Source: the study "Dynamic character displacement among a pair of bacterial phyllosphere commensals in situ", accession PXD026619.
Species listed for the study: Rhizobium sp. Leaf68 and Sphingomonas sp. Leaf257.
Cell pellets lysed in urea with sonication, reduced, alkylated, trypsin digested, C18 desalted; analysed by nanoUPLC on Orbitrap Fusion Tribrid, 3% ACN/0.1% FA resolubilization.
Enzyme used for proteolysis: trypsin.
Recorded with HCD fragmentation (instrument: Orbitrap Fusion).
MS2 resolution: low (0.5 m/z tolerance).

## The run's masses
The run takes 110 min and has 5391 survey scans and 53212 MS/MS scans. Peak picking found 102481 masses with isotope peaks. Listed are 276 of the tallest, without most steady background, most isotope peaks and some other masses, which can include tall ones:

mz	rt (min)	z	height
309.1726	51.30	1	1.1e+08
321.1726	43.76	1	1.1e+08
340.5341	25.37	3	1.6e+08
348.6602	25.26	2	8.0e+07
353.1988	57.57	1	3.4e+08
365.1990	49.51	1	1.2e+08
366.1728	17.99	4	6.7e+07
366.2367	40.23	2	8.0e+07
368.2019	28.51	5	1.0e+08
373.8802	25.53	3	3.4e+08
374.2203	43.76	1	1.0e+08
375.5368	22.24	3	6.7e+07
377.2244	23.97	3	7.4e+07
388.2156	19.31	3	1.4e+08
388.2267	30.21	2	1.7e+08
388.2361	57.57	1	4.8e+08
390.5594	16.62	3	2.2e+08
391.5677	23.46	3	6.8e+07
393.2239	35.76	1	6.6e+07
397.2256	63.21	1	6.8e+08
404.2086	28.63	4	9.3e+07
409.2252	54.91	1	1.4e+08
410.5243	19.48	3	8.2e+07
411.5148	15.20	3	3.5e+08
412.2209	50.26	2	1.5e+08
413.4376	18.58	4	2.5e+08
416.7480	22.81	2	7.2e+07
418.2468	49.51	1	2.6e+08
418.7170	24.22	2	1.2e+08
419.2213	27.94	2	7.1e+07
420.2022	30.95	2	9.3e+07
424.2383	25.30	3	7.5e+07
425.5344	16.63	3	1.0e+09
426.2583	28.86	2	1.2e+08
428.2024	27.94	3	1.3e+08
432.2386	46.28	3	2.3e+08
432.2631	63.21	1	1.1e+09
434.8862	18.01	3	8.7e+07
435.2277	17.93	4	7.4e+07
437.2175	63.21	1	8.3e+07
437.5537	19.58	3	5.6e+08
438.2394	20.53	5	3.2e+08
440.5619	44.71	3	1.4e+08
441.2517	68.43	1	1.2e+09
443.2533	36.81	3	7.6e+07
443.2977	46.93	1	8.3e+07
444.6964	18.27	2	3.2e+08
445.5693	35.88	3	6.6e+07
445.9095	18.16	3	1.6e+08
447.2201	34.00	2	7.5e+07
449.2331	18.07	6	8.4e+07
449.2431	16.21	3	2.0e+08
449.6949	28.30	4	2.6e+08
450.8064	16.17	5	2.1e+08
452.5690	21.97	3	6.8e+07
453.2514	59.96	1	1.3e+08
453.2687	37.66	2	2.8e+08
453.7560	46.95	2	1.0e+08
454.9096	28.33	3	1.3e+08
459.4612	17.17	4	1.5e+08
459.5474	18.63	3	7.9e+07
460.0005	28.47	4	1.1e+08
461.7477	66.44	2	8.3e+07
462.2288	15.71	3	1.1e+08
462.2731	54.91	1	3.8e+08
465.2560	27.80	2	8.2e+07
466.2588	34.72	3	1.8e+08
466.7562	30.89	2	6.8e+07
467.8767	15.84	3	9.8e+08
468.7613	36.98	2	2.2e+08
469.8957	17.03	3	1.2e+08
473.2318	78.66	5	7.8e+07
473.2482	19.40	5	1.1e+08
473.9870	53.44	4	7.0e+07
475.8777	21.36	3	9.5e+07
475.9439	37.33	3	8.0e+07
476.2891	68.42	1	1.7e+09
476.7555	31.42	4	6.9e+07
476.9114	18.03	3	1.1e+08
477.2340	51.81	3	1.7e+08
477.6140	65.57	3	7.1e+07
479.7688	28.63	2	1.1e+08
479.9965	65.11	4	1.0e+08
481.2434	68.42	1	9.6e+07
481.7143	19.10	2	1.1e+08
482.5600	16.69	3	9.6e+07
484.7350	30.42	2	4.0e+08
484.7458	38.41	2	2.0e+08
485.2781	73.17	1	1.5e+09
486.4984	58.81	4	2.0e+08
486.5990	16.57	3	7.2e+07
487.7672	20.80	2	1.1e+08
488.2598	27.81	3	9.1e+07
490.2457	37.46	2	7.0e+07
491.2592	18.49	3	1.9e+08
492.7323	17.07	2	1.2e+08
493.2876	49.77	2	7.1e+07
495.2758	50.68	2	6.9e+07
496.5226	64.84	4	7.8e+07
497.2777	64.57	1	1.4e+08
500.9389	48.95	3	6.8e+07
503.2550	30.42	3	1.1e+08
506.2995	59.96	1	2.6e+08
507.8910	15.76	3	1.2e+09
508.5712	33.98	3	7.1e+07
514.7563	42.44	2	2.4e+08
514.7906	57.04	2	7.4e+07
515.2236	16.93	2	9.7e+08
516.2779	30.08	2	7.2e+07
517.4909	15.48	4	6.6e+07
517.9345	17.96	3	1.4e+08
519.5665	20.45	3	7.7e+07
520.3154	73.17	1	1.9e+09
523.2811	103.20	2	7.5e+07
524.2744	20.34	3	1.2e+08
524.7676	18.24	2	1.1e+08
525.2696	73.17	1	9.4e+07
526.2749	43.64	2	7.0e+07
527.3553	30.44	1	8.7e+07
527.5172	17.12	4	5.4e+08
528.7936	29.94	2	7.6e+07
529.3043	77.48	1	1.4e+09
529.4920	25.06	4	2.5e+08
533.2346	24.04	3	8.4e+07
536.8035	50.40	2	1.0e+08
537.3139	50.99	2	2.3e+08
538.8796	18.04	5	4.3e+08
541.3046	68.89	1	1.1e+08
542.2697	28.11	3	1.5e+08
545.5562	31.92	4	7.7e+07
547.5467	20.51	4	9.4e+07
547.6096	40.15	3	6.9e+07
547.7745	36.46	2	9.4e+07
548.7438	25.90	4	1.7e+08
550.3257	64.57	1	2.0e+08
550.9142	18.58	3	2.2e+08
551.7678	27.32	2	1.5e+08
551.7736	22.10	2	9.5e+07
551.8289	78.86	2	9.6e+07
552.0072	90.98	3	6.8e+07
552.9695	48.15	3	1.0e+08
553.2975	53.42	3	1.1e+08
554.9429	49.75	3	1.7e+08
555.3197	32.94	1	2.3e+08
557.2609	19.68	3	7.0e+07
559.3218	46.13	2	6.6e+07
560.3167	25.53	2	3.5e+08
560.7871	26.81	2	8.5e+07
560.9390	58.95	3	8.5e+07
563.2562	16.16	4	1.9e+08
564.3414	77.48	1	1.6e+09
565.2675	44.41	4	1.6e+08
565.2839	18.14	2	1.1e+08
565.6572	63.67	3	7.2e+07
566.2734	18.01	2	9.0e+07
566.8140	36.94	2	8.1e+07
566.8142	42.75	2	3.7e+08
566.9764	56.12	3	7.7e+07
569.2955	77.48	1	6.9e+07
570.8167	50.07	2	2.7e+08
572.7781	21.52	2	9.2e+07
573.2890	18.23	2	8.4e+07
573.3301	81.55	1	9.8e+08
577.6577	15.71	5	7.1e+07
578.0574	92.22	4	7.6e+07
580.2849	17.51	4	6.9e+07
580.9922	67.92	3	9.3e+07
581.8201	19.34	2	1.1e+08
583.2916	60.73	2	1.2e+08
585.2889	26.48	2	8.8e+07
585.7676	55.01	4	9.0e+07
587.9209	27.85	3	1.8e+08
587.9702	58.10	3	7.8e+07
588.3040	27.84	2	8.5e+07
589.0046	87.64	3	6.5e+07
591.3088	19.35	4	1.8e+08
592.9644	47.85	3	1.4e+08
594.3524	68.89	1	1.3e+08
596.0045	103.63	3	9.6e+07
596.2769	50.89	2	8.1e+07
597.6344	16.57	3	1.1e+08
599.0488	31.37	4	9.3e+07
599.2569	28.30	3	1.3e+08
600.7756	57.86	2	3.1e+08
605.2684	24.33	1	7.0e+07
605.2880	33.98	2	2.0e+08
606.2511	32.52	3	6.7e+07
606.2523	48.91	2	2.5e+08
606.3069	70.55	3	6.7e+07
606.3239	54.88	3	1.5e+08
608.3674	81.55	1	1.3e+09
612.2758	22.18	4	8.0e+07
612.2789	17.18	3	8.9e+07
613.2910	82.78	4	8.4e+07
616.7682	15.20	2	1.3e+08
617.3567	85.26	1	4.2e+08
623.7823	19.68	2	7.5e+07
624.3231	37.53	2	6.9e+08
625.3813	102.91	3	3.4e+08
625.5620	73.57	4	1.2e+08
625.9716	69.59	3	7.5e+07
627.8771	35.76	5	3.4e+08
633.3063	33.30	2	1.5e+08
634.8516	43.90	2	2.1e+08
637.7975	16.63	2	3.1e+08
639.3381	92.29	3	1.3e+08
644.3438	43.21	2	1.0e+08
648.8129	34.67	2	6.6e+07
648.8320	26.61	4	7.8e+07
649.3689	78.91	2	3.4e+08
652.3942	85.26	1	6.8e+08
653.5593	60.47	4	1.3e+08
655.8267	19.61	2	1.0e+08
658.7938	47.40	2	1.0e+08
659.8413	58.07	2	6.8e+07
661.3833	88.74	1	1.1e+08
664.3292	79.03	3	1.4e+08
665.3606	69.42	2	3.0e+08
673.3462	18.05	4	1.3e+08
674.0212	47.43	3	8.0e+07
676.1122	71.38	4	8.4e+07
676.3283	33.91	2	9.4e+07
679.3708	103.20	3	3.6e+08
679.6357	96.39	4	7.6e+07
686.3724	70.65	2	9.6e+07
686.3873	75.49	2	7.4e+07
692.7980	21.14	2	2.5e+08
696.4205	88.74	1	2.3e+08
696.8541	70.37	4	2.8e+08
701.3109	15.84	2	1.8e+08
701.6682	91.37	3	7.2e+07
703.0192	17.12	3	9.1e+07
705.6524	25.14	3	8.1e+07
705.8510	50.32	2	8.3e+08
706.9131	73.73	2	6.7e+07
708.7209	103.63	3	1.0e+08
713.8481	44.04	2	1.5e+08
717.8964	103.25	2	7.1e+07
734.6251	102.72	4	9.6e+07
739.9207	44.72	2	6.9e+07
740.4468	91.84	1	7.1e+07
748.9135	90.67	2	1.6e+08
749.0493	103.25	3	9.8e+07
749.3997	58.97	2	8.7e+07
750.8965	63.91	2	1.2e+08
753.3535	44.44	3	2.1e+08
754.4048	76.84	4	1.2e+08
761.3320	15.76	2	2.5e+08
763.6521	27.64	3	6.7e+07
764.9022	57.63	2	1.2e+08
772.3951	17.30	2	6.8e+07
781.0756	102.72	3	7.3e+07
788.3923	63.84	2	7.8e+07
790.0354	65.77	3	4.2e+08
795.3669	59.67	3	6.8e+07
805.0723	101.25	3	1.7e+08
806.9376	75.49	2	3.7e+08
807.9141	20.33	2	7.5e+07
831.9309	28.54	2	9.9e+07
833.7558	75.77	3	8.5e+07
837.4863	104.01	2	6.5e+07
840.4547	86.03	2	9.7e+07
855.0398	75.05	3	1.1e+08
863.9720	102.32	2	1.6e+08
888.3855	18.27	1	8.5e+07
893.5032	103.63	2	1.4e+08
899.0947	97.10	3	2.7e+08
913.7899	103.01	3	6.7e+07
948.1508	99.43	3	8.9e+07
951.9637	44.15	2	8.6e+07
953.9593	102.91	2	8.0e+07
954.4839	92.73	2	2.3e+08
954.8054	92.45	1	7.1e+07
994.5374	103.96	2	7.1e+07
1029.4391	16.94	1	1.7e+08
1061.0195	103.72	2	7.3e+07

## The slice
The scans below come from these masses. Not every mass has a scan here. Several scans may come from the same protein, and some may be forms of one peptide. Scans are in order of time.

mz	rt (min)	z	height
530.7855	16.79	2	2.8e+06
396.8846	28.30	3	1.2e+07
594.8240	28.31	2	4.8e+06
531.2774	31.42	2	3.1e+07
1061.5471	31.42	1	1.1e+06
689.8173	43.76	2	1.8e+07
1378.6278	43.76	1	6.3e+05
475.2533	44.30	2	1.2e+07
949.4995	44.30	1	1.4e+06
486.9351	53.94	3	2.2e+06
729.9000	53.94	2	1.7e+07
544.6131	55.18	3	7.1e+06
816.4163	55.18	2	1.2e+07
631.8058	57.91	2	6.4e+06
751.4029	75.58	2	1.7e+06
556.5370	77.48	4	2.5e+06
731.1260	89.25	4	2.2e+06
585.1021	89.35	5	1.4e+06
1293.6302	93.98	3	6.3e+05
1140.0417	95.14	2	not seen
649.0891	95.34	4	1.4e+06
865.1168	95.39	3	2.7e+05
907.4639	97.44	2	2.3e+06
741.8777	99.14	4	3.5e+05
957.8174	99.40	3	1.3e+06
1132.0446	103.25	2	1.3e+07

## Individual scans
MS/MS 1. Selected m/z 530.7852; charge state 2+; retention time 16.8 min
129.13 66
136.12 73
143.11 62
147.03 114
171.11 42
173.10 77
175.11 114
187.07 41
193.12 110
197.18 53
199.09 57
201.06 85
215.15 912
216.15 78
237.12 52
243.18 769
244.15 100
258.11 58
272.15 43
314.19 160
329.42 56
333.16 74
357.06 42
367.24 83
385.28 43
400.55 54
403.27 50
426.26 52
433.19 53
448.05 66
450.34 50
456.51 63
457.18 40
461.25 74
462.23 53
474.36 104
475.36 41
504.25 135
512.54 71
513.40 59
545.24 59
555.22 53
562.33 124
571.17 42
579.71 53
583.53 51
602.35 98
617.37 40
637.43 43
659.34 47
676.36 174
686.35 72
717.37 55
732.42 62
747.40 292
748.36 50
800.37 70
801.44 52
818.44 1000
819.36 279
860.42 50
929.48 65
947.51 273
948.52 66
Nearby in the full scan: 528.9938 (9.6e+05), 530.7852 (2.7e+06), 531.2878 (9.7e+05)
Top hit: IEAANTQSVK - high
Protein: DNA-directed RNA polymerase subunit beta' (rpoC, A0ABU5LLQ8, Sphingomonas sanguinis)
Marked peaks: y8 (818.44) | a2 (215.15) | b2 (243.18) | y7 (747.40) | y8 M+1 (819.36) | y9 (947.51) | y6 (676.36) | b3 (314.19) | y5 (562.33) | y1 (147.03) | y9^2 (474.36) | b4-H2O (367.24) | y4 (461.25) | y3 (333.16) | y8-H2O (800.37) | y1-H2O (129.13) | y9 M+1 (948.52) | y9-H2O (929.48) | y7 M+1 (748.36) | y6-NH3 (659.34) | b4 (385.28)

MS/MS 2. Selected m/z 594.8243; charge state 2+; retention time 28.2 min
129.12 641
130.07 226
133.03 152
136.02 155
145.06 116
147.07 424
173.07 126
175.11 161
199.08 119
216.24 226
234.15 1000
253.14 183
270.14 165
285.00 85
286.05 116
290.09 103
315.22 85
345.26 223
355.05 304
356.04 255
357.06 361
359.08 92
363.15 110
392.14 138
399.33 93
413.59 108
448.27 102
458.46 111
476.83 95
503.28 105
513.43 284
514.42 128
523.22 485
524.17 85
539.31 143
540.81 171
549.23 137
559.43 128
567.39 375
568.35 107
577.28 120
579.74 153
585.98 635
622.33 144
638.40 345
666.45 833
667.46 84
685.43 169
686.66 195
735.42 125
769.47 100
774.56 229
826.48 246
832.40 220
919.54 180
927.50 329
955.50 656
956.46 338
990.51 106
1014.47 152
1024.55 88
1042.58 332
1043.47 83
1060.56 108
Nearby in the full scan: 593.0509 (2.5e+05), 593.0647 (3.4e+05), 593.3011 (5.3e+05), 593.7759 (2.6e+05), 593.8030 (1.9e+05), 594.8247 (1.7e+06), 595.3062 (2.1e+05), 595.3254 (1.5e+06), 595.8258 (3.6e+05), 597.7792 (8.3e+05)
Top hit: IRSPLVC(cam)ESK - high
Protein: DNA-directed RNA polymerase subunit beta' (rpoC, A0ABU5LLQ8, Sphingomonas sanguinis)
Marked peaks: y2 (234.15) | b6 (666.45) | b8 (955.50) | y1-H2O (129.12) | precursor-H2O^2 (585.98) | y4 (523.22) | y1 (147.07) | b5 (567.39) | b8 M+1 (956.46) | b9 (1042.58) | b7 (826.48) | y7 (832.40) | b2-NH3 (253.14) | y8 (919.54) | b2 (270.14) | y5 (622.33) | y6 (735.42) | y3 (363.15) | b5 M+1 (568.35) | b9-H2O (1024.55) | y4 M+1 (524.17) | b6 M+1 (667.46) | b9 M+1 (1043.47)

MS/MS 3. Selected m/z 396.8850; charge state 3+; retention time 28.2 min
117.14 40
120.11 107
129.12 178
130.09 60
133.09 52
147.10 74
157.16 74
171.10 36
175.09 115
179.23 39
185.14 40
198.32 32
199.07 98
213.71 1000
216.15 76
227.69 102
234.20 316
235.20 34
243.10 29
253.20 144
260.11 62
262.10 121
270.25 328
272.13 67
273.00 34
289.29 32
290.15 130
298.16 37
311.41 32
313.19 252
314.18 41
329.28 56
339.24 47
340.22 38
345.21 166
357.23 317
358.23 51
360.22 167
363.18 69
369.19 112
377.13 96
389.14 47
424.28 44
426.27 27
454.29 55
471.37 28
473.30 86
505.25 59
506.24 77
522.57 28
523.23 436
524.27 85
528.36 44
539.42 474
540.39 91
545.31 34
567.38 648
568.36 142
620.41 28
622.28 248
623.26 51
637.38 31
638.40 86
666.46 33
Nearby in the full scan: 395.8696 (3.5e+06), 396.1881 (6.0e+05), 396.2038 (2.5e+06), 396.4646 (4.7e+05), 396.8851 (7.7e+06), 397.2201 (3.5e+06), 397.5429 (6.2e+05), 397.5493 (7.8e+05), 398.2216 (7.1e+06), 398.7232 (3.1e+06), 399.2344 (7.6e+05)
Same neutral mass as scan 2, in a different charge state and at about the same time. Shared peaks include scan 2's b2, b5, b6, y1, y2, y3, y4 and y5.
Top hit: IRSPLVC(cam)ESK - high
Protein: DNA-directed RNA polymerase subunit beta' (rpoC, A0ABU5LLQ8, Sphingomonas sanguinis)
Marked peaks: b5 (567.38) | y4 (523.23) | b2 (270.25) | b3 (357.23) | y2 (234.20) | y5 (622.28) | y1-H2O (129.12) | y3-H2O (345.21) | b2-NH3 (253.20) | b5 M+1 (568.36) | y4^2 (262.10) | b4^2 (227.69) | y4 M+1 (524.27) | y4-NH3 (506.24) | y2-H2O (216.15) | y1 (147.10) | y3 (363.18) | y4-H2O (505.25) | a3 (329.28) | b4 (454.29) | b3 M+1 (358.23) | y5 M+1 (623.26) | b3-H2O (339.24) | b6 (666.46)

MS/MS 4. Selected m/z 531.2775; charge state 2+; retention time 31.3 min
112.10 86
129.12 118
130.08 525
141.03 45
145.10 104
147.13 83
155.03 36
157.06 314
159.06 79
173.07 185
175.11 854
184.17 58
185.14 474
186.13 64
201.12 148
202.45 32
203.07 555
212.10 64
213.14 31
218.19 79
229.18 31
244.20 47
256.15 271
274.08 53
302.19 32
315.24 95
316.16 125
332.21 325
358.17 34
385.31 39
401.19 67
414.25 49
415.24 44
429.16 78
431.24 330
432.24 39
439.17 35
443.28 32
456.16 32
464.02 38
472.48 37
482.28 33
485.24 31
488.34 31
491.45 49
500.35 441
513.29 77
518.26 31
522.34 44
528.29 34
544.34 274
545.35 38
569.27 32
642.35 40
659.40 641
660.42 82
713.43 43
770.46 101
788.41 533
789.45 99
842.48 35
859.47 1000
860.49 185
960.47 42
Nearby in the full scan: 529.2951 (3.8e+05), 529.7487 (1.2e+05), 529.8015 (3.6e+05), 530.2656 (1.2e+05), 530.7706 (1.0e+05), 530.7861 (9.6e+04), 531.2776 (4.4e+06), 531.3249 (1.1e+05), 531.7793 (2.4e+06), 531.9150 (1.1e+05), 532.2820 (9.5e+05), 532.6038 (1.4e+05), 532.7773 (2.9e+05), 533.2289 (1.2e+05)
Top hit: TTAEDIVNAK - high
Protein: DNA-directed RNA polymerase subunit beta' (rpoC, A0ABU5LLQ8, Sphingomonas sanguinis)
Marked peaks: y8 (859.47) | a2 (175.11) | y6 (659.40) | b2 (203.07) | y7 (788.41) | y1-NH3 (130.08) | b2-H2O (185.14) | y4 (431.24) | y3 (332.21) | y5 (544.34) | b3-H2O (256.15) | y8 M+1 (860.49) | y2-NH3 (201.12) | y1-H2O (129.12) | y7-H2O (770.46) | y7 M+1 (789.45) | y3-NH3 (315.24) | y1 (147.13) | y6 M+1 (660.42) | y2 (218.19) | b3 (274.08) | y4-NH3 (414.25) | precursor-H2O^2 (522.34) | y9 (960.47) | y6-NH3 (642.35) | y4 M+1 (432.24) | b4-H2O (385.31) | y5 M+1 (545.35) | y8-NH3 (842.48) | b5 (518.26)

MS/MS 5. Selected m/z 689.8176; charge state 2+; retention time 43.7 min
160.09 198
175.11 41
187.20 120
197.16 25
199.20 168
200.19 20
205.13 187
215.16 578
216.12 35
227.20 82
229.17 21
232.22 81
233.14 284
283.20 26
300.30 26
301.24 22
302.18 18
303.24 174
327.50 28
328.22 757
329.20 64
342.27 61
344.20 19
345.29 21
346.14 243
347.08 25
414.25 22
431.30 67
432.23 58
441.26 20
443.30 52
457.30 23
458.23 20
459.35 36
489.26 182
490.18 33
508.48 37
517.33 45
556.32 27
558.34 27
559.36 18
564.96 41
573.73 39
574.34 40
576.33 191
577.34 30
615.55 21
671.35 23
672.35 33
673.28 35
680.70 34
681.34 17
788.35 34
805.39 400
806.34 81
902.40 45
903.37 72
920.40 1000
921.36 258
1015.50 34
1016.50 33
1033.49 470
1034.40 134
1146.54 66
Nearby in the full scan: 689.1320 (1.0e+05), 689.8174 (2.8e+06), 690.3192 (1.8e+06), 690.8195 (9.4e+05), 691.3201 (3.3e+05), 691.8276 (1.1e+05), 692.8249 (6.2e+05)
Top hit: MTLLDDNSGEAGR - high
Protein: DNA-directed RNA polymerase subunit beta' (rpoC, A0ABU5LLQ8, Sphingomonas sanguinis)
Marked peaks: y9 (920.40) | b3-H2O (328.22) | b2-H2O (215.16) | y10 (1033.49) | y8 (805.39) | b2 (233.14) | y9 M+1 (921.36) | b3 (346.14) | y6 (576.33) | a2 (205.13) | y5 (489.26) | y3 (303.24) | y10 M+1 (1034.40) | y8 M+1 (806.34) | y2 (232.22) | y9-NH3 (903.37) | a4 (431.30) | y11 (1146.54) | y4 (432.23) | y9-H2O (902.40) | y10^2 (517.33) | y1 (175.11) | b5 (574.34) | b4 (459.35) | y7-NH3 (673.28) | y10-H2O (1015.50) | y8-NH3 (788.35) | y5 M+1 (490.18) | y6 M+1 (577.34) | b5-H2O (556.32) | y6-H2O (558.34) | b6-H2O (671.35) | y4-H2O (414.25) | b4-H2O (441.26)

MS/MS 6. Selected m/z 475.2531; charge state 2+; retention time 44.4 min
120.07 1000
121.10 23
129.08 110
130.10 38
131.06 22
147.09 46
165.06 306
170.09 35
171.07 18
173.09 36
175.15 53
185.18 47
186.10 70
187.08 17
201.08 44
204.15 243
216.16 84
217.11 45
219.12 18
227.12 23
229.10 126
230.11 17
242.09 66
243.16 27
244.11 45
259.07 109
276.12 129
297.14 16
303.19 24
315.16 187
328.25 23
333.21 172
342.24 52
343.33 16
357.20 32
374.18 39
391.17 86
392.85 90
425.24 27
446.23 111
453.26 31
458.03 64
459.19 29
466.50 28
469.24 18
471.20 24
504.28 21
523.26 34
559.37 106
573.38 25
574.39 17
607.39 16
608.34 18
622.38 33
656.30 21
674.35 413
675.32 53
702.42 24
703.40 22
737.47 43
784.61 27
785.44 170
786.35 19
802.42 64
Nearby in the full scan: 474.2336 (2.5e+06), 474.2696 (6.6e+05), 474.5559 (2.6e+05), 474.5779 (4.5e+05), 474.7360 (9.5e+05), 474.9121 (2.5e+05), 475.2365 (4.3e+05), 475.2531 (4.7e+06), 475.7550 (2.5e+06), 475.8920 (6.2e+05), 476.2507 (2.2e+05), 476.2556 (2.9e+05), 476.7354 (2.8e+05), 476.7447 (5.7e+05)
Top hit: FQDLIEGK - high
Protein: DNA-directed RNA polymerase subunit beta' (rpoC, A0ABU5LLQ8, Sphingomonas sanguinis)
Marked peaks: y6 (674.35) | y2 (204.15) | y3-H2O (315.16) | y3 (333.21) | y7-NH3 or b7-H2O (785.44) | b2 (276.12) | y4 (446.23) | y1-H2O (129.08) | b2-NH3 (259.07) | y5 (559.37) | y7-H2O^2 (392.85) | b3 (391.17) | y2-H2O (186.10) | y7 (802.42) | y6 M+1 (675.32) | y1 (147.09) | b3-NH3 (374.18) | y6-H2O (656.30) | b4 (504.28)

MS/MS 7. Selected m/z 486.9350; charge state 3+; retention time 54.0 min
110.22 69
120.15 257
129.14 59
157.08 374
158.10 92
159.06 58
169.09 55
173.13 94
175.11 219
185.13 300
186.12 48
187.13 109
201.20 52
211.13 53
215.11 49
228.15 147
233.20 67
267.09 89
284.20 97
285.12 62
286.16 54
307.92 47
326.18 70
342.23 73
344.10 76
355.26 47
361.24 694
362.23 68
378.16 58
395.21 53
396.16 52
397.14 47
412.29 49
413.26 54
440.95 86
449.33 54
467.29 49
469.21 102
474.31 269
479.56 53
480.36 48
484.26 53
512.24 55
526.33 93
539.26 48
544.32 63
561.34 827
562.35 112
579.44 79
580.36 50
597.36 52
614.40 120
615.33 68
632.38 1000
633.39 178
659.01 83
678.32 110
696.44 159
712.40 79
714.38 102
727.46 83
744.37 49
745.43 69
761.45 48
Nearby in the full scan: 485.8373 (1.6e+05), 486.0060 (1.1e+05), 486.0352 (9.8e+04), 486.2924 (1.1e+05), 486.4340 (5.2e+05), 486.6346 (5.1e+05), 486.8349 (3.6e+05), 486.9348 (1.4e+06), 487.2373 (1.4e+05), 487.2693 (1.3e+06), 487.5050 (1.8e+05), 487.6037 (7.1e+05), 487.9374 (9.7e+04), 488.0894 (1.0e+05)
Top hit: AIVQGGSTIASLGER - high
Protein: DNA-directed RNA polymerase subunit beta' (rpoC, A0ABU5LLQ8, Sphingomonas sanguinis)
Marked peaks: y6 (632.38) | y5 (561.34) | y3 (361.24) | y1-H2O or a2 (157.08) | b2 (185.13) | y4 (474.31) | y1 (175.11) | y6 M+1 (633.39) | y6-H2O (614.40) | y5 M+1 (562.35) | b5 (469.21) | b8 (714.38) | b3 (284.20) | b6 (526.33) | b10-H2O^2 (440.95) | y7-H2O (727.46) | y7 (745.43) | y3 M+1 (362.23) | y5-NH3 (544.32) | b4-NH3 (395.21) | y9^2 (467.29) | b4 (412.29)

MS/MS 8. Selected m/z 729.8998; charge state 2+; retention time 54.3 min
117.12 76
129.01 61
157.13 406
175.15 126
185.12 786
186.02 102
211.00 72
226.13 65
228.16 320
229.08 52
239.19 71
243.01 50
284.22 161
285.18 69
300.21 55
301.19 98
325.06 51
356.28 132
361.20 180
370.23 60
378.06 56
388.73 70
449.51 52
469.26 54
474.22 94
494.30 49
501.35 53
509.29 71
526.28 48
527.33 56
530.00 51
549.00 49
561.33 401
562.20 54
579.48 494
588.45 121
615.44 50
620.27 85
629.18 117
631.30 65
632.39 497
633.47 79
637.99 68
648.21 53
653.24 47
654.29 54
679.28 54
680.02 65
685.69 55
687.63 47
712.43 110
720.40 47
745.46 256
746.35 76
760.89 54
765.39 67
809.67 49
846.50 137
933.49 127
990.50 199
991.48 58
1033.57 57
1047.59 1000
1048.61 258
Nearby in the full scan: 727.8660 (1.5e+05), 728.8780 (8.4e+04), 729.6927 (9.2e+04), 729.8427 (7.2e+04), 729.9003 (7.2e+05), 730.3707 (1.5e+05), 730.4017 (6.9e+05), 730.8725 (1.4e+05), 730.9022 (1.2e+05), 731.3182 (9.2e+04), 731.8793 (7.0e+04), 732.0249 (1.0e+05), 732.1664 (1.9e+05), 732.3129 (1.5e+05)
Same neutral mass as scan 7, at another charge and at about the same time. Shared peaks include that scan's b5, b6, y1, y3, y4, y5, y6 and y7.
Top hit: AIVQGGSTIASLGER - high
Protein: DNA-directed RNA polymerase subunit beta' (rpoC, A0ABU5LLQ8, Sphingomonas sanguinis)
Marked peaks: y11 (1047.59) | b2 (185.12) | y6 (632.39) | y12-H2O^2 (579.48) | a2 or y1-H2O (157.13) | y5 (561.33) | y11 M+1 (1048.61) | y7 (745.46) | y10 (990.50) | y3 (361.20) | b3 (284.22) | y8 (846.50) | y9 (933.49) | y1 (175.15) | y12^2 (588.45) | y4 (474.22) | y6 M+1 (633.47) | y7 M+1 (746.35) | b6-NH3 (509.29) | y13^2 (637.99) | y10 M+1 (991.48) | b5 (469.26) | y5 M+1 (562.20) | b6 (526.28)

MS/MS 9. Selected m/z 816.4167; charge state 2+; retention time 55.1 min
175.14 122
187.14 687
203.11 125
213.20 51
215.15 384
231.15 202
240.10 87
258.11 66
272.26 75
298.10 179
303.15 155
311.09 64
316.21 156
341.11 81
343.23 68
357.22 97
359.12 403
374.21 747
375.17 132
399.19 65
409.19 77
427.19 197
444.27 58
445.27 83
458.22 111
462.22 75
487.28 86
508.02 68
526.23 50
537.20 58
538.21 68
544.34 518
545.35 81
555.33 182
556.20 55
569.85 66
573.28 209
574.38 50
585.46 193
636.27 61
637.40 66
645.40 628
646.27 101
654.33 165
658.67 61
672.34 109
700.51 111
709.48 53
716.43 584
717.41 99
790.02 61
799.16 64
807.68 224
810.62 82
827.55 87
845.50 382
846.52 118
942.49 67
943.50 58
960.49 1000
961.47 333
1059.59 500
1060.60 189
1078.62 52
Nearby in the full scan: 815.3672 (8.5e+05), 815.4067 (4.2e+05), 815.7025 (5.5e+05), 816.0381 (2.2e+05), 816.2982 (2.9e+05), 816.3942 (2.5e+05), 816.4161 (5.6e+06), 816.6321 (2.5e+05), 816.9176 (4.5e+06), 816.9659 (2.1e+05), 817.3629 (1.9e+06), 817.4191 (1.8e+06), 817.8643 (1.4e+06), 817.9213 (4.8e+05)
Top hit: TLTEQVDEATGIAQR - high
Protein: DNA-directed RNA polymerase subunit beta' (rpoC, A0ABU5LLQ8, Sphingomonas sanguinis)
Marked peaks: y9 (960.49) | y3 (374.21) | a2 (187.14) | y6 (645.40) | y7 (716.43) | y5 (544.34) | y10 (1059.59) | y7^2 (359.12) | b2 (215.15) | y8 (845.50) | y9 M+1 (961.47) | precursor-H2O^2 (807.68) | b5 (573.28) | b4-H2O (427.19) | y11-H2O^2 (585.46) | y10 M+1 (1060.60) | b5-H2O (555.33) | b3-H2O (298.10) | b6-H2O (654.33) | b3 (316.21) | y2 (303.15) | y3 M+1 (375.17) | y1 (175.14) | y8 M+1 (846.52) | y13-H2O^2 (700.51) | b6 (672.34) | y6 M+1 (646.27) | y7 M+1 (717.41) | y3-NH3 (357.22) | y8-H2O (827.55) | y4 (487.28) | b4 (445.27) | y9-H2O (942.49) | y13^2 (709.48) | b5 M+1 (574.38)

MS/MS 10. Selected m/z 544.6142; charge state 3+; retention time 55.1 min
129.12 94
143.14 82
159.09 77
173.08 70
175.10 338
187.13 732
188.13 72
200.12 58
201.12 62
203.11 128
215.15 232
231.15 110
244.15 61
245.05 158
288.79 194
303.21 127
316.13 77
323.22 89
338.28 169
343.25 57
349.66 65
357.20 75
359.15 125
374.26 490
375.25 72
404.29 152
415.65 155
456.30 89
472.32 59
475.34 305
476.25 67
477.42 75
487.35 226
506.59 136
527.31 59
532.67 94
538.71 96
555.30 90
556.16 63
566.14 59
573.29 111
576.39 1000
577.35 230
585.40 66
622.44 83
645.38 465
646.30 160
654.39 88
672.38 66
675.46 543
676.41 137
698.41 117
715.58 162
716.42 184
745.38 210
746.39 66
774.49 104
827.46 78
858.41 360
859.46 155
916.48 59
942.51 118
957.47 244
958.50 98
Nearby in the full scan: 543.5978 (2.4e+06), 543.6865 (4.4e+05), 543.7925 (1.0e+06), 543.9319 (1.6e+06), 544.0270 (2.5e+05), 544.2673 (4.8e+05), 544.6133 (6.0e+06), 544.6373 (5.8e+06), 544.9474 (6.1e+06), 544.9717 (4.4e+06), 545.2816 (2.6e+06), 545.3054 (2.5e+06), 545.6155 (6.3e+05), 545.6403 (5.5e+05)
Same neutral mass as scan 9, at another charge and at about the same time. Shared peaks include that scan's b6, y1, y2, y3, y4, y6, y7 and y7^2.
Top hit: TLTEQVDEATGIAQR - high
Protein: DNA-directed RNA polymerase subunit beta' (rpoC, A0ABU5LLQ8, Sphingomonas sanguinis)
Marked peaks: a2 (187.13) | y3 (374.26) | y6 (645.38) | y1 (175.10) | b2 (215.15) | y4 (487.35) | y7 (716.42) | y6 M+1 (646.30) | y2 (303.21) | y7^2 (359.15) | y9-H2O (942.51) | y7-H2O (698.41) | b5 or b11^2 (573.29) | precursor-H2O^3 (538.71) | b5-H2O (555.30) | y6^2 (323.22) | b6-H2O (654.39) | y8-H2O (827.46) | b3 (316.13) | y3-NH3 (357.20) | y3 M+1 (375.25) | y11-H2O^2 (585.40) | b6 (672.38) | y4^2 (244.15) | y5-NH3 (527.31) | b8 (916.48)

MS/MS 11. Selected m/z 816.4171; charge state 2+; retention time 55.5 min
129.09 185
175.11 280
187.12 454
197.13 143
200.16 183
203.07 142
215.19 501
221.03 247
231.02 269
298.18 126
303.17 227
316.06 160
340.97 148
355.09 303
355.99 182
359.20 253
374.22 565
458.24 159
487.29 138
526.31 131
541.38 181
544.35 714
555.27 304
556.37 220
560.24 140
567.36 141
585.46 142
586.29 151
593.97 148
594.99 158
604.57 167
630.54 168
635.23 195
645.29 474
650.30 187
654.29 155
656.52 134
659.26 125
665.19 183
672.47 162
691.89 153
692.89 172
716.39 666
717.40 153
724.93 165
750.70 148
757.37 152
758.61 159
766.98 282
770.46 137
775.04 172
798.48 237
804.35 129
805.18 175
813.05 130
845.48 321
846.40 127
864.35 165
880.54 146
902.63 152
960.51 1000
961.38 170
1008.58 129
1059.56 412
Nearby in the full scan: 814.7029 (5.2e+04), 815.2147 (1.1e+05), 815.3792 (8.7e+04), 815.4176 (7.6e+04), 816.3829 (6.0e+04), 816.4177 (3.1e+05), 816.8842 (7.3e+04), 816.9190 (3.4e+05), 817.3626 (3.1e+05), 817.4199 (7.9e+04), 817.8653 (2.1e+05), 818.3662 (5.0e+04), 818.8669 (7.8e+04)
Same precursor as scan 9 and at about the same time. Recurring here: scan 9's y3, y4, y5, y6, y7, y8, y9 and y10.
Top hit: TLTEQVDEATGIAQR - high
Protein: DNA-directed RNA polymerase subunit beta' (rpoC, A0ABU5LLQ8, Sphingomonas sanguinis)
Marked peaks: y9 (960.51) | y5 (544.35) | y7 (716.39) | y3 (374.22) | b2 (215.19) | y6 (645.29) | a2 (187.12) | y10 (1059.56) | y8 (845.48) | b5-H2O (555.27) | y1 (175.11) | y2 (303.17) | y9 M+1 (961.38) | b6 (672.47) | b3 (316.06) | b6-H2O (654.29) | y7 M+1 (717.40) | b2-H2O (197.13) | y4 (487.29) | b7-NH3 (770.46) | y5-H2O (526.31) | y8 M+1 (846.40) | b3-H2O (298.18)

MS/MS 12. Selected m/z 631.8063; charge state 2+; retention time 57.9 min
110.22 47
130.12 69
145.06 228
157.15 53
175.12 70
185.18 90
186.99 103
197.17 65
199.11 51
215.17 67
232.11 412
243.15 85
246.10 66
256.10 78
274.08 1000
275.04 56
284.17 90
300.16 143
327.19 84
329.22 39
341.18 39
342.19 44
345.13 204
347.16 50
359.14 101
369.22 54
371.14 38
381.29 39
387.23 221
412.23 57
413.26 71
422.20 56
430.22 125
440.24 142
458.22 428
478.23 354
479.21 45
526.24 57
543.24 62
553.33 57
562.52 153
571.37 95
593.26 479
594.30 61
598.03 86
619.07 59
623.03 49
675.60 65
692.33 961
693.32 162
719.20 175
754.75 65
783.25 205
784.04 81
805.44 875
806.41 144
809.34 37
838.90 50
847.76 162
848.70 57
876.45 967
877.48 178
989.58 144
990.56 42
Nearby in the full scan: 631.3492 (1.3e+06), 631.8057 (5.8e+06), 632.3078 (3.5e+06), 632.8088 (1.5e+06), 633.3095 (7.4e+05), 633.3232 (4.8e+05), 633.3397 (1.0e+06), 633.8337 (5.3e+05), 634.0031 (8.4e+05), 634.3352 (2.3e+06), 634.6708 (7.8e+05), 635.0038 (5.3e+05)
Top hit: SGEIAIVDMDGR - high
Protein: DNA-directed RNA polymerase subunit beta' (rpoC, A0ABU5LLQ8, Sphingomonas sanguinis)
Marked peaks: b3 (274.08) | y8 (876.45) | y6 (692.33) | y7 (805.44) | y5 (593.26) | b5 (458.22) | y2 (232.11) | y4 (478.23) | b2 (145.06) | b4 (387.23) | y8 M+1 (877.48) | y6 M+1 (693.32) | y7 M+1 (806.41) | y9 (989.58) | b5-H2O (440.24) | a5 (430.22) | a4 (359.14) | b6 (571.37) | b3-H2O (256.10) | y1 (175.12) | y2-NH3 (215.17) | a3 (246.10) | y5 M+1 (594.30) | b6-H2O (553.33) | b4-H2O (369.22) | y1-H2O (157.15) | y3 (347.16) | y4 M+1 (479.21) | y9 M+1 (990.56) | y3-H2O (329.22)

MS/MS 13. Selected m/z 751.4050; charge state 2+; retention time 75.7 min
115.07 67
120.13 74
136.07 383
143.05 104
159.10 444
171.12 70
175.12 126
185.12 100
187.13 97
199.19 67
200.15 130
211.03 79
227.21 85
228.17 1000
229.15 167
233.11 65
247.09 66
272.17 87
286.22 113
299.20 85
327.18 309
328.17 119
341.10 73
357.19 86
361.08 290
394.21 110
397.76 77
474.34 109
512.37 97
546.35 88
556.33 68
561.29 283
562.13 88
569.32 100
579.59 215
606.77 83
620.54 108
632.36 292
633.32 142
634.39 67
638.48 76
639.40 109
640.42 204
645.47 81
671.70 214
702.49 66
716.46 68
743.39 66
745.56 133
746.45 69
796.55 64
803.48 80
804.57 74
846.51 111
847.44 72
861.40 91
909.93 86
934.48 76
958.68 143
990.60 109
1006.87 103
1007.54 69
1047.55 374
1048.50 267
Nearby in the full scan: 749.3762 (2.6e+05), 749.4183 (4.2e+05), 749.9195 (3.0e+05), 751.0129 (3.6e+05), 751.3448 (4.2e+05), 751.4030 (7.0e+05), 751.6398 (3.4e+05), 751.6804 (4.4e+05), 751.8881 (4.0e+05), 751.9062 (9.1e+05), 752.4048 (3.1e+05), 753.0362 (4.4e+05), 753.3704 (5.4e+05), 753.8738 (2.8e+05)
Relative to scan 8, this peptide measures about 43.01 Da heavier. Shared peaks include that scan's y3, y4, y5, y6, y7, y8, y10 and y11. Moved by the same mass: scan 8's b2 to 228.17, b3 to 327.18, b5 to 512.37, b6 to 569.32.
Top hit: (carb)-AIVQGGSTIASLGER - fairly high
Protein: DNA-directed RNA polymerase subunit beta' (rpoC, A0ABU5LLQ8, Sphingomonas sanguinis)
Marked peaks: b2 (228.17) | y11 (1047.55) | b3 (327.18) | y6 (632.36) | y3 (361.08) | y5 (561.29) | y11 M+1 (1048.50) | y6 M+1 (633.32) | y7 (745.56) | a2 (200.15) | y1 (175.12) | y2-H2O (286.22) | y8 (846.51) | y4 (474.34) | b7-NH3 (639.40) | y10 (990.60) | b6 (569.32) | b5 (512.37) | y5 M+1 (562.13) | a3 (299.20) | y8 M+1 (847.44) | y7 M+1 (746.45) | b1 (115.07)

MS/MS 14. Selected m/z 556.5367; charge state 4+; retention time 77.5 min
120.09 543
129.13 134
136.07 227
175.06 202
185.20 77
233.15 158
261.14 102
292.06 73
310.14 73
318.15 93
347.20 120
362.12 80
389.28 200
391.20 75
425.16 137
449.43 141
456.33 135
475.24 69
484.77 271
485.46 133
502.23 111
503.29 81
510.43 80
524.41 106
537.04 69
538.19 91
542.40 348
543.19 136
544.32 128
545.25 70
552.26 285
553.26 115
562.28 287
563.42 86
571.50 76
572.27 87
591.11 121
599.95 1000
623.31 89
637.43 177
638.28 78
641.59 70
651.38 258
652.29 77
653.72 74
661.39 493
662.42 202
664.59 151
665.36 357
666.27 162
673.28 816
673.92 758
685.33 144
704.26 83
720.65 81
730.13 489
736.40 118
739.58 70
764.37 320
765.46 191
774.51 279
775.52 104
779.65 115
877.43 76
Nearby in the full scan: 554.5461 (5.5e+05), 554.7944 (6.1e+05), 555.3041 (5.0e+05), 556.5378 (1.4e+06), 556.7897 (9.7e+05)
Top hit: IPYGAYVLFDDGHIVSKGDR isolated at M+1 - high
Protein: DNA-directed RNA polymerase subunit beta' (rpoC, A0ABU5LLQ8, Sphingomonas sanguinis)
Marked peaks: y11^2 (599.95) | y12^2 (673.28) | F immonium (120.09) | y6 (661.39) | y13^2 (730.13) | b6 (665.36) | y10^2 (542.40) | b7 (764.37) | y5 (562.28) | y7 (774.51) | y9^2 (484.77) | Y immonium (136.07) | y6 M+1 (662.42) | y1 (175.06) | b7 M+1 (765.46) | b6 M+1 (666.27) | y8^2 (456.33) | y3 (347.20) | a7 (736.40) | y14^2 (779.65) | b5 (502.23) | y7 M+1 (775.52) | y5 M+1 (563.42) | y10^3 (362.12) | b8 (877.43) | y4 (475.24)

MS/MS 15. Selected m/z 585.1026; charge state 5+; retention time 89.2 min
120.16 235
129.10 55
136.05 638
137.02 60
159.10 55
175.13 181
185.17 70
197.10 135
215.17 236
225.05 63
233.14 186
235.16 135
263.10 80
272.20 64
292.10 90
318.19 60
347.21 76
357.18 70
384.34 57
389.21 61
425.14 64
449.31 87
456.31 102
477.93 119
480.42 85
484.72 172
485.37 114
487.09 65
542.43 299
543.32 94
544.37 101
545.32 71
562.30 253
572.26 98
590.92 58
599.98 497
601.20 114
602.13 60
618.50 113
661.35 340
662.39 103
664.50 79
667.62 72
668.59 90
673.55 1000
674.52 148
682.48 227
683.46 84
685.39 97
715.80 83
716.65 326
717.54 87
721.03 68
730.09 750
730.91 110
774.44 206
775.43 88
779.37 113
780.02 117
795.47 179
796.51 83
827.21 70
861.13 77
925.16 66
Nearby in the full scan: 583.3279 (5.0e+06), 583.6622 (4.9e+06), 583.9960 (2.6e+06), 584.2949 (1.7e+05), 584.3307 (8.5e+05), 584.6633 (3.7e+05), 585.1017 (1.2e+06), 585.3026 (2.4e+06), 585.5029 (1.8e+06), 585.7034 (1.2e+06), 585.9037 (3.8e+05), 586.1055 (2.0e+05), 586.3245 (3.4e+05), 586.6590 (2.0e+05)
Top hit: ELSVDRIPYGAYVLFDDGHIVSKGDR - high
Protein: DNA-directed RNA polymerase subunit beta' (rpoC, A0ABU5LLQ8, Sphingomonas sanguinis)
Marked peaks: y12^2 (673.55) | y13^2 (730.09) | Y immonium (136.05) | y11^2 (599.98) | y6 (661.35) | b19^3 (716.65) | y10^2 (542.43) | y5 (562.30) | a2 or b4^2 (215.17) | F immonium (120.16) | y7 (774.44) | y1 (175.13) | b7-H2O (795.47) | y14^2 (779.37) | y6 M+1 (662.39) | b5 or y5-H2O (544.37) | y7 M+1 (775.43) | b7-H2O M+1 (796.51) | y15^2 (861.13) | y3 (347.21) | y13-H2O^2 (721.03) | y17^2 (925.16) | y13^3 (487.09) | y2-H2O (272.20) | b2-H2O (225.05)

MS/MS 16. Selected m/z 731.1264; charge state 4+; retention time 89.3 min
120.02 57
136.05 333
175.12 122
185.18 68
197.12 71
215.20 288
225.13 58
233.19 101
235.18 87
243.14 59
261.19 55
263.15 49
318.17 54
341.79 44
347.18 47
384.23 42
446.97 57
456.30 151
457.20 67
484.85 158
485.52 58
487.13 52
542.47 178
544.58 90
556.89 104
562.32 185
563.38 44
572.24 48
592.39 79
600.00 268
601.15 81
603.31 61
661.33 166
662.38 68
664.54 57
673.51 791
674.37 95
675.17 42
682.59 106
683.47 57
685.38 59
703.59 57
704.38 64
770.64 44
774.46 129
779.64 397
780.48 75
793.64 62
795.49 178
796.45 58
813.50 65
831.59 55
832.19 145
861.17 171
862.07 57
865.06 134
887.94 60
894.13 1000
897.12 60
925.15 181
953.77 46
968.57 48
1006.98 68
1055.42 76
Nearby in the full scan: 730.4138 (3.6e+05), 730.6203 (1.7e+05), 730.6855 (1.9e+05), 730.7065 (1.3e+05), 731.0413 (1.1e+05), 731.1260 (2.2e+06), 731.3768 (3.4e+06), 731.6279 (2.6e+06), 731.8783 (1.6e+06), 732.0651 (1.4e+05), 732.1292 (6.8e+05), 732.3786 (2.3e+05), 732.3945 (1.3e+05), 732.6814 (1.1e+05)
The same neutral mass as scan 15, at another charge and at about the same time. The peaks in common include that scan's y6, y7, y10^2, y11^2, y12^2, y14^2, y15^2 and y17^2.
Top hit: ELSVDRIPYGAYVLFDDGHIVSKGDR - high
Protein: DNA-directed RNA polymerase subunit beta' (rpoC, A0ABU5LLQ8, Sphingomonas sanguinis)
Marked peaks: y24^3 (894.13) | y12^2 (673.51) | y14^2 (779.64) | Y immonium (136.05) | a2 (215.20) | y11^2 (600.00) | y5 (562.32) | y17^2 (925.15) | y10^2 (542.47) | b7-H2O (795.49) | y15^2 (861.17) | y6 (661.33) | y9^2 (484.85) | y23^3 (865.06) | y7 (774.46) | y1 (175.12) | y6 M+1 (662.38) | b7 (813.50) | b2 (243.14) | b2-H2O (225.13) | F immonium (120.02) | y9 (968.57) | y3 (347.18) | y5 M+1 (563.38)

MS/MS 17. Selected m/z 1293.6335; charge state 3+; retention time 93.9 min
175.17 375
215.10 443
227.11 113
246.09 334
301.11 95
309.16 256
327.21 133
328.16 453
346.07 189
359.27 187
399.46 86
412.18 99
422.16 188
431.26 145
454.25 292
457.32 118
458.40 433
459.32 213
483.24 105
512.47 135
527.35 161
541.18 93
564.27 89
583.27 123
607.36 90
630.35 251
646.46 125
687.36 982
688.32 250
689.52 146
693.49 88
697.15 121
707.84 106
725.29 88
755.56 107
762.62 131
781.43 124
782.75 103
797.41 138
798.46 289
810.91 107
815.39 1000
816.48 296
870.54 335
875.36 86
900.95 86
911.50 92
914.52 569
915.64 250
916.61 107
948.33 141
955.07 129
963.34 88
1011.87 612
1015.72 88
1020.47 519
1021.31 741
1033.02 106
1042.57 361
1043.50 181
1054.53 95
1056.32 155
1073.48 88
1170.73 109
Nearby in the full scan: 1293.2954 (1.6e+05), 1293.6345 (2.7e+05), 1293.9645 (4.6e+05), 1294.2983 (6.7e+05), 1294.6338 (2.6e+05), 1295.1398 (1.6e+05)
Top hit: MTLLDDNSGEAGRYMLAPGATLSVEDGAQVQGGDVLAR isolated at M+1 - fairly high
Protein: DNA-directed RNA polymerase subunit beta' (rpoC, A0ABU5LLQ8, Sphingomonas sanguinis)
Marked peaks: y8 (815.39) | y7 (687.36) | y9 (914.52) | y21^2 (1020.47) | b3-H2O (328.16) | b2-H2O (215.10) | y4 (458.40) | y1 (175.17) | y10 (1042.57) | y2 (246.09) | y8 M+1 (816.48) | y8-NH3 (798.46) | y6 (630.35) | y7 M+1 (688.32) | y9 M+1 (915.64) | b3 (346.07) | y3 (359.27) | y10 M+1 (1043.50) | y22^2 (1056.32) | a4 (431.26) | y8-H2O (797.41) | b14^2 (762.62) | y12 (1170.73) | y14^2 (707.84)

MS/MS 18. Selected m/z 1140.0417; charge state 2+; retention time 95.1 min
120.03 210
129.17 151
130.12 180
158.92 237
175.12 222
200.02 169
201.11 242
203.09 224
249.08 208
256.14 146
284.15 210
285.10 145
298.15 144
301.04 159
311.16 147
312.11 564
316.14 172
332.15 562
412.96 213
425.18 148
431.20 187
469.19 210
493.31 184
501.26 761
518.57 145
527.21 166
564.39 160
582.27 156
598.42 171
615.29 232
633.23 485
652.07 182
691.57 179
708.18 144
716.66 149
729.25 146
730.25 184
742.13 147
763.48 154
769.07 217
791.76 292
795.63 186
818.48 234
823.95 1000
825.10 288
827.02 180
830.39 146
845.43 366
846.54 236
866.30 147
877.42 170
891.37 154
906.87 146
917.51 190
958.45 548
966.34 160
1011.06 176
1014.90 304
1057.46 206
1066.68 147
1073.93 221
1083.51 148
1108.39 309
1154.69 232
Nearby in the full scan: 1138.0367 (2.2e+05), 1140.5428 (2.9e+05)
Top hit: MAEWDPFTM(ox)PVITENPGTVK - high
Protein: DNA-directed RNA polymerase subunit beta' (rpoC, A0ABU5LLQ8, Sphingomonas sanguinis)
Marked peaks: y15^2 (823.95) | y5 (501.26) | b3 (332.15) | y9 (958.45) | b5 (633.23) | y8 (845.43) | y8 M+1 (846.54) | y6 (615.29) | y11 (1154.69) | b2 (203.09) | a2 (175.12) | F immonium (120.03) | y10 (1057.46) | b6 (730.25) | y1-NH3 (130.12) | b7 (877.42) | y1-H2O (129.17)

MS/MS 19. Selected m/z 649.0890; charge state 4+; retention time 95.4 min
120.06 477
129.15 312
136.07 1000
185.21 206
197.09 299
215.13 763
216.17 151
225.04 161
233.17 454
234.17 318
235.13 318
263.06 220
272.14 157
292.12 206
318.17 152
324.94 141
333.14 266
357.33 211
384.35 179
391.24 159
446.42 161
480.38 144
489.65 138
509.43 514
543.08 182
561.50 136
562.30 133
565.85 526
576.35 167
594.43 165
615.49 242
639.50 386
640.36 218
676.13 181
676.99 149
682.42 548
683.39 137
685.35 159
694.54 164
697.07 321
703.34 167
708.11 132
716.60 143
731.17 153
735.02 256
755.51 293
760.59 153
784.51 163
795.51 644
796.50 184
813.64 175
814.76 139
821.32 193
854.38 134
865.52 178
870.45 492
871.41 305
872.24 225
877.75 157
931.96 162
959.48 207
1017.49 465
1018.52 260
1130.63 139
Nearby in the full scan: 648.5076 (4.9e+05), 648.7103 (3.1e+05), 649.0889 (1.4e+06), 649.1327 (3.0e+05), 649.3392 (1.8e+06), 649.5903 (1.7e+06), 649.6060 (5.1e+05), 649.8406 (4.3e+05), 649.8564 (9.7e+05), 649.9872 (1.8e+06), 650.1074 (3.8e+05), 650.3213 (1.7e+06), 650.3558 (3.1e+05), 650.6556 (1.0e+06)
Compared with scan 16, this peptide measures about 328.15 Da lighter. Moved by the same mass, divided by the ion's charge: that scan's y5 to 234.17 (y2 here), y6 to 333.14 (y3 here), y7 to 446.42 (y4 here), y9 to 640.36 (y6 here), y12^2 to 509.43 (y9^2 here).
Top hit: ELSVDRIPYGAYVLFDDGHIVSK - high
Protein: DNA-directed RNA polymerase subunit beta' (rpoC, A0ABU5LLQ8, Sphingomonas sanguinis)
Marked peaks: Y immonium (136.07) | a2 (215.13) | b7-H2O (795.51) | b10^2 or y10^2 (565.85) | y9^2 (509.43) | y8 (870.45) | F immonium (120.06) | y9 (1017.49) | y12^2 (697.07) | y2 (234.17) | y1-H2O (129.15) | y8 M+1 (871.41) | y7 or y20^3 (755.51) | y3 (333.14) | y9 M+1 (1018.52) | y11^2 (615.49) | y6 (640.36) | b7-H2O M+1 (796.50) | b2-H2O (225.04) | y4 (446.42) | y10 or b10 (1130.63)

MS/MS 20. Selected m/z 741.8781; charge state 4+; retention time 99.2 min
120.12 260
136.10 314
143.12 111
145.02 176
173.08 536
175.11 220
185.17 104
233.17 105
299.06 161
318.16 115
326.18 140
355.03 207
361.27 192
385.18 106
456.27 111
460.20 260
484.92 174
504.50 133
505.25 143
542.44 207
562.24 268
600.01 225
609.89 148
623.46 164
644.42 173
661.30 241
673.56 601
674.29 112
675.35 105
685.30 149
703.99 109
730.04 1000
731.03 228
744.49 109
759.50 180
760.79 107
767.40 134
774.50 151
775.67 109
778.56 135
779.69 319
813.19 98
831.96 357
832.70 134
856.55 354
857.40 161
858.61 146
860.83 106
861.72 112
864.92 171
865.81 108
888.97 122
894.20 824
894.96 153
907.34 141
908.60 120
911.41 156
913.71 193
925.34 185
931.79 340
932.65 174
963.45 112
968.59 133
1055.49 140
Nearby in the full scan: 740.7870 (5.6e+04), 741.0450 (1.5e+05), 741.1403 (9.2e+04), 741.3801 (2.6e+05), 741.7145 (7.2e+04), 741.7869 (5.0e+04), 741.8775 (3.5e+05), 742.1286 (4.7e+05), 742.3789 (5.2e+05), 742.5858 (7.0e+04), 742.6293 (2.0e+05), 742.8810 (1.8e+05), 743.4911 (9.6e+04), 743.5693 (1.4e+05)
Against scan 15, this peptide measures about 43.01 Da heavier. The peaks in common include scan 15's y6, y7, y10^2, y11^2, y12^2, y13^2, y14^2 and y15^2.
Top hit: (carb)-ELSVDRIPYGAYVLFDDGHIVSKGDR - fairly high
Protein: DNA-directed RNA polymerase subunit beta' (rpoC, A0ABU5LLQ8, Sphingomonas sanguinis)
Marked peaks: y13^2 (730.04) | y24^3 (894.20) | y12^2 (673.56) | b1 (173.08) | y22^3 (831.96) | b7 (856.55) | y25^3 (931.79) | y14^2 (779.69) | Y immonium (136.10) | y5 (562.24) | F immonium (120.12) | y6 (661.30) | y11^2 (600.01) | y1 (175.11) | y10^2 (542.44) | a1 (145.02) | y9^2 (484.92) | b7 M+1 (857.40) | y8 (911.41) | y7 (774.50) | y19^2 (1055.49) | y9 (968.59) | y8^2 (456.27) | y15^2 (860.83)

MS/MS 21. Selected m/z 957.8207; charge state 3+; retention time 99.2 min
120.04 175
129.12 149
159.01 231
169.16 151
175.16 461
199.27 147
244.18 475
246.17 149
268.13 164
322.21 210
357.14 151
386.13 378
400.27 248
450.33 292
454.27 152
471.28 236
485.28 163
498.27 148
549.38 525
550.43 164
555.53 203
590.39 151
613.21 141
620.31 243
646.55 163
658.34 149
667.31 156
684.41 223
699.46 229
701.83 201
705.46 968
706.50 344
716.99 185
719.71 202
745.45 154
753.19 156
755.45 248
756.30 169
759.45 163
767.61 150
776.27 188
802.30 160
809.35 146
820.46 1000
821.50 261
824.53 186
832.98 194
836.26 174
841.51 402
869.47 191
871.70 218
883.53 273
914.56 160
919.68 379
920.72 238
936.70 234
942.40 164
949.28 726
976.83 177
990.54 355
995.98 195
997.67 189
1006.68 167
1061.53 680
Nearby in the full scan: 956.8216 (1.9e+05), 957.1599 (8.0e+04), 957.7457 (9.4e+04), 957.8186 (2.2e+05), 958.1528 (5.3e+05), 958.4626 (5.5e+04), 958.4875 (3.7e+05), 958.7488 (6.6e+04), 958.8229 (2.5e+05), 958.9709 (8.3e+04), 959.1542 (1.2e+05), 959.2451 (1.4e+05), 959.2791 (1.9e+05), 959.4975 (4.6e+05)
Top hit: TFHIGGAAQLNEQSNLEAAVDGVVQFR - high
Protein: DNA-directed RNA polymerase subunit beta' (rpoC, A0ABU5LLQ8, Sphingomonas sanguinis)
Marked peaks: y7 (820.46) | y6 (705.46) | y10 (1061.53) | y4 (549.38) | y1 (175.16) | b16^2 (841.51) | y8 (919.68) | b3 (386.13) | y9 (990.54) | y6 M+1 (706.50) | y3 (450.33) | b9 (883.53) | y7 M+1 (821.50) | b8 (755.45) | y8 M+1 (920.72) | a4 (471.28) | b7 or b13^2 (684.41) | y2 (322.21) | F immonium (120.04) | y4 M+1 (550.43) | y14^2 (753.19)

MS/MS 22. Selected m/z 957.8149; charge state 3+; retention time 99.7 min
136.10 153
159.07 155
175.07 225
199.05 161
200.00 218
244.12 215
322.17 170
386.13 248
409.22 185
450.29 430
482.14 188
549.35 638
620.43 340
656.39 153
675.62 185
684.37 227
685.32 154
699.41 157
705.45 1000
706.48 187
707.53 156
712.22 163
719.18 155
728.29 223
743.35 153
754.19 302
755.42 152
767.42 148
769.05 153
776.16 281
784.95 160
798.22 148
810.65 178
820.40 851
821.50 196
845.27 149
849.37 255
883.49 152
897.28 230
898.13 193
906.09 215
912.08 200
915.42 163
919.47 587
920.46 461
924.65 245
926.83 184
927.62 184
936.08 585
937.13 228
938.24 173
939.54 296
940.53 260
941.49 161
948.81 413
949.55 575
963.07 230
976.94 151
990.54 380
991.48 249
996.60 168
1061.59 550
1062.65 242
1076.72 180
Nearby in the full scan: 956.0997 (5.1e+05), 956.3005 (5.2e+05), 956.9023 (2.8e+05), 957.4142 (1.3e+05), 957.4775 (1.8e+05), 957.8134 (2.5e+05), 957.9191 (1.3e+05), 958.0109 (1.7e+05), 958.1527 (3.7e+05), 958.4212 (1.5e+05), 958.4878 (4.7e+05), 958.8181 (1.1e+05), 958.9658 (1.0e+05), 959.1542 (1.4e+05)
The same precursor as scan 21. Shared peaks include scan 21's y2, y3, y4, y6, y7, y8, y9 and y10.
Top hit: TFHIGGAAQLNEQSNLEAAVDGVVQFR - high
Protein: DNA-directed RNA polymerase subunit beta' (rpoC, A0ABU5LLQ8, Sphingomonas sanguinis)
Marked peaks: y6 (705.45) | y7 (820.40) | y4 (549.35) | y8 (919.47) | y10 (1061.59) | y3 (450.29) | y9 (990.54) | b12^2 (620.43) | y9 M+1 (991.48) | b3 (386.13) | y10 M+1 (1062.65) | b7 or b13^2 (684.37) | y1 (175.07) | b17^2 (906.09) | y7 M+1 (821.50) | y6 M+1 (706.48) | y2 (322.17) | b10 (996.60) | b15^2 (784.95) | a7 (656.39) | b9 (883.49) | b19^2 (976.94)

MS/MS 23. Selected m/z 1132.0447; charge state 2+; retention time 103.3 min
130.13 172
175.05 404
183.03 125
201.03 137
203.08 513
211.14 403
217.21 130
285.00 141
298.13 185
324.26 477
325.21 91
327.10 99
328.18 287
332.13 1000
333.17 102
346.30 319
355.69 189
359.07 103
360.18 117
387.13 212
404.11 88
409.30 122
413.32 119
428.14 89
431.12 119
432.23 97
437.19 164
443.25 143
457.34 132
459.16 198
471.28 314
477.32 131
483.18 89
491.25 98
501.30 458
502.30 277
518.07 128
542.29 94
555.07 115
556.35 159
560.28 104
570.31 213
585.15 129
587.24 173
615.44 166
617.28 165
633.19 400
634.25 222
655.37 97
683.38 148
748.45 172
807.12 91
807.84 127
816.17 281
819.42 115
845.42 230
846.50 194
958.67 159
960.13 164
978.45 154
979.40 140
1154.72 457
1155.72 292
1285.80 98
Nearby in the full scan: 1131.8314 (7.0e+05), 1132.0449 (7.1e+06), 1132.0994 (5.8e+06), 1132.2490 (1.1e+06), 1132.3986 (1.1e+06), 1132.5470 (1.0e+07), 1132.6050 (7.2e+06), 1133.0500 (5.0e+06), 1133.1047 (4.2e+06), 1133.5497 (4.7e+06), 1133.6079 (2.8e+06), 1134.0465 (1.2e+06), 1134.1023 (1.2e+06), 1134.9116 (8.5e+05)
Against scan 18, the neutral mass is about 15.99 Da lighter. Recurring here: that scan's b2, b3, b5, y5, y6, y8, y9 and y11. Moved by the same mass, divided by the ion's charge: scan 18's y15^2 to 816.17.
Top hit: MAEWDPFTMPVITENPGTVK - high
Protein: DNA-directed RNA polymerase subunit beta' (rpoC, A0ABU5LLQ8, Sphingomonas sanguinis)
Marked peaks: b3 (332.13) | b2 (203.08) | y5 (501.30) | y11 (1154.72) | a2 (175.05) | b5 (633.19) | y11 M+1 (1155.72) | y15^2 (816.17) | y8 (845.42) | y1-NH3 (130.13) | y6 (615.44) | y9 (958.67) | b8 (978.45) | b4 (518.07) | y12 (1285.80) | y4 (404.11)

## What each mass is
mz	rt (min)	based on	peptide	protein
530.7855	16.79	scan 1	IEAANTQSVK	rpoC
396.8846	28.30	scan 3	IRSPLVC(cam)ESK	rpoC
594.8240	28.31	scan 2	IRSPLVC(cam)ESK	rpoC
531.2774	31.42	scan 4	TTAEDIVNAK	rpoC
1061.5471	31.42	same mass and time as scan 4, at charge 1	TTAEDIVNAK	rpoC
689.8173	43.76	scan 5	MTLLDDNSGEAGR	rpoC
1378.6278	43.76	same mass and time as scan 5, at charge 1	MTLLDDNSGEAGR	rpoC
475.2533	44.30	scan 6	FQDLIEGK	rpoC
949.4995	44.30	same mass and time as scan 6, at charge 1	FQDLIEGK	rpoC
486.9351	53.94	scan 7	AIVQGGSTIASLGER	rpoC
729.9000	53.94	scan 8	AIVQGGSTIASLGER	rpoC
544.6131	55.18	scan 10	TLTEQVDEATGIAQR	rpoC
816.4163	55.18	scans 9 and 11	TLTEQVDEATGIAQR	rpoC
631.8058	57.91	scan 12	SGEIAIVDMDGR	rpoC
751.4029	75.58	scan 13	(carb)-AIVQGGSTIASLGER	rpoC
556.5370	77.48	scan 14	IPYGAYVLFDDGHIVSKGDR isolated at M+1	rpoC
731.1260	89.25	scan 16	ELSVDRIPYGAYVLFDDGHIVSKGDR	rpoC
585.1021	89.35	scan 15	ELSVDRIPYGAYVLFDDGHIVSKGDR	rpoC
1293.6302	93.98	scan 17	MTLLDDNSGEAGRYMLAPGATLSVEDGAQVQGGDVLAR isolated at M+1	rpoC
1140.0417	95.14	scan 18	MAEWDPFTM(ox)PVITENPGTVK	rpoC
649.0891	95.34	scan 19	ELSVDRIPYGAYVLFDDGHIVSK	rpoC
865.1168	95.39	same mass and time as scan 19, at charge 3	ELSVDRIPYGAYVLFDDGHIVSK	rpoC
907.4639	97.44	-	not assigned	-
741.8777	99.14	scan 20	(carb)-ELSVDRIPYGAYVLFDDGHIVSKGDR	rpoC
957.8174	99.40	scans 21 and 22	TFHIGGAAQLNEQSNLEAAVDGVVQFR	rpoC
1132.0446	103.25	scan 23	MAEWDPFTMPVITENPGTVK	rpoC

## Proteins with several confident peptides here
- Scans 1, 2, 3, 4, 5, 6, 7, 8, 9, 10, 11, 12, 13, 14, 15, 16, 17, 18, 19, 20, 21, 22 and 23: 14 peptides of DNA-directed RNA polymerase subunit beta' (rpoC, A0ABU5LLQ8, Sphingomonas sanguinis). These scans cover residues 823-837, 842-851, 871-890, 933-959, 977-1057 and 1076-1113 of its 1428 residues.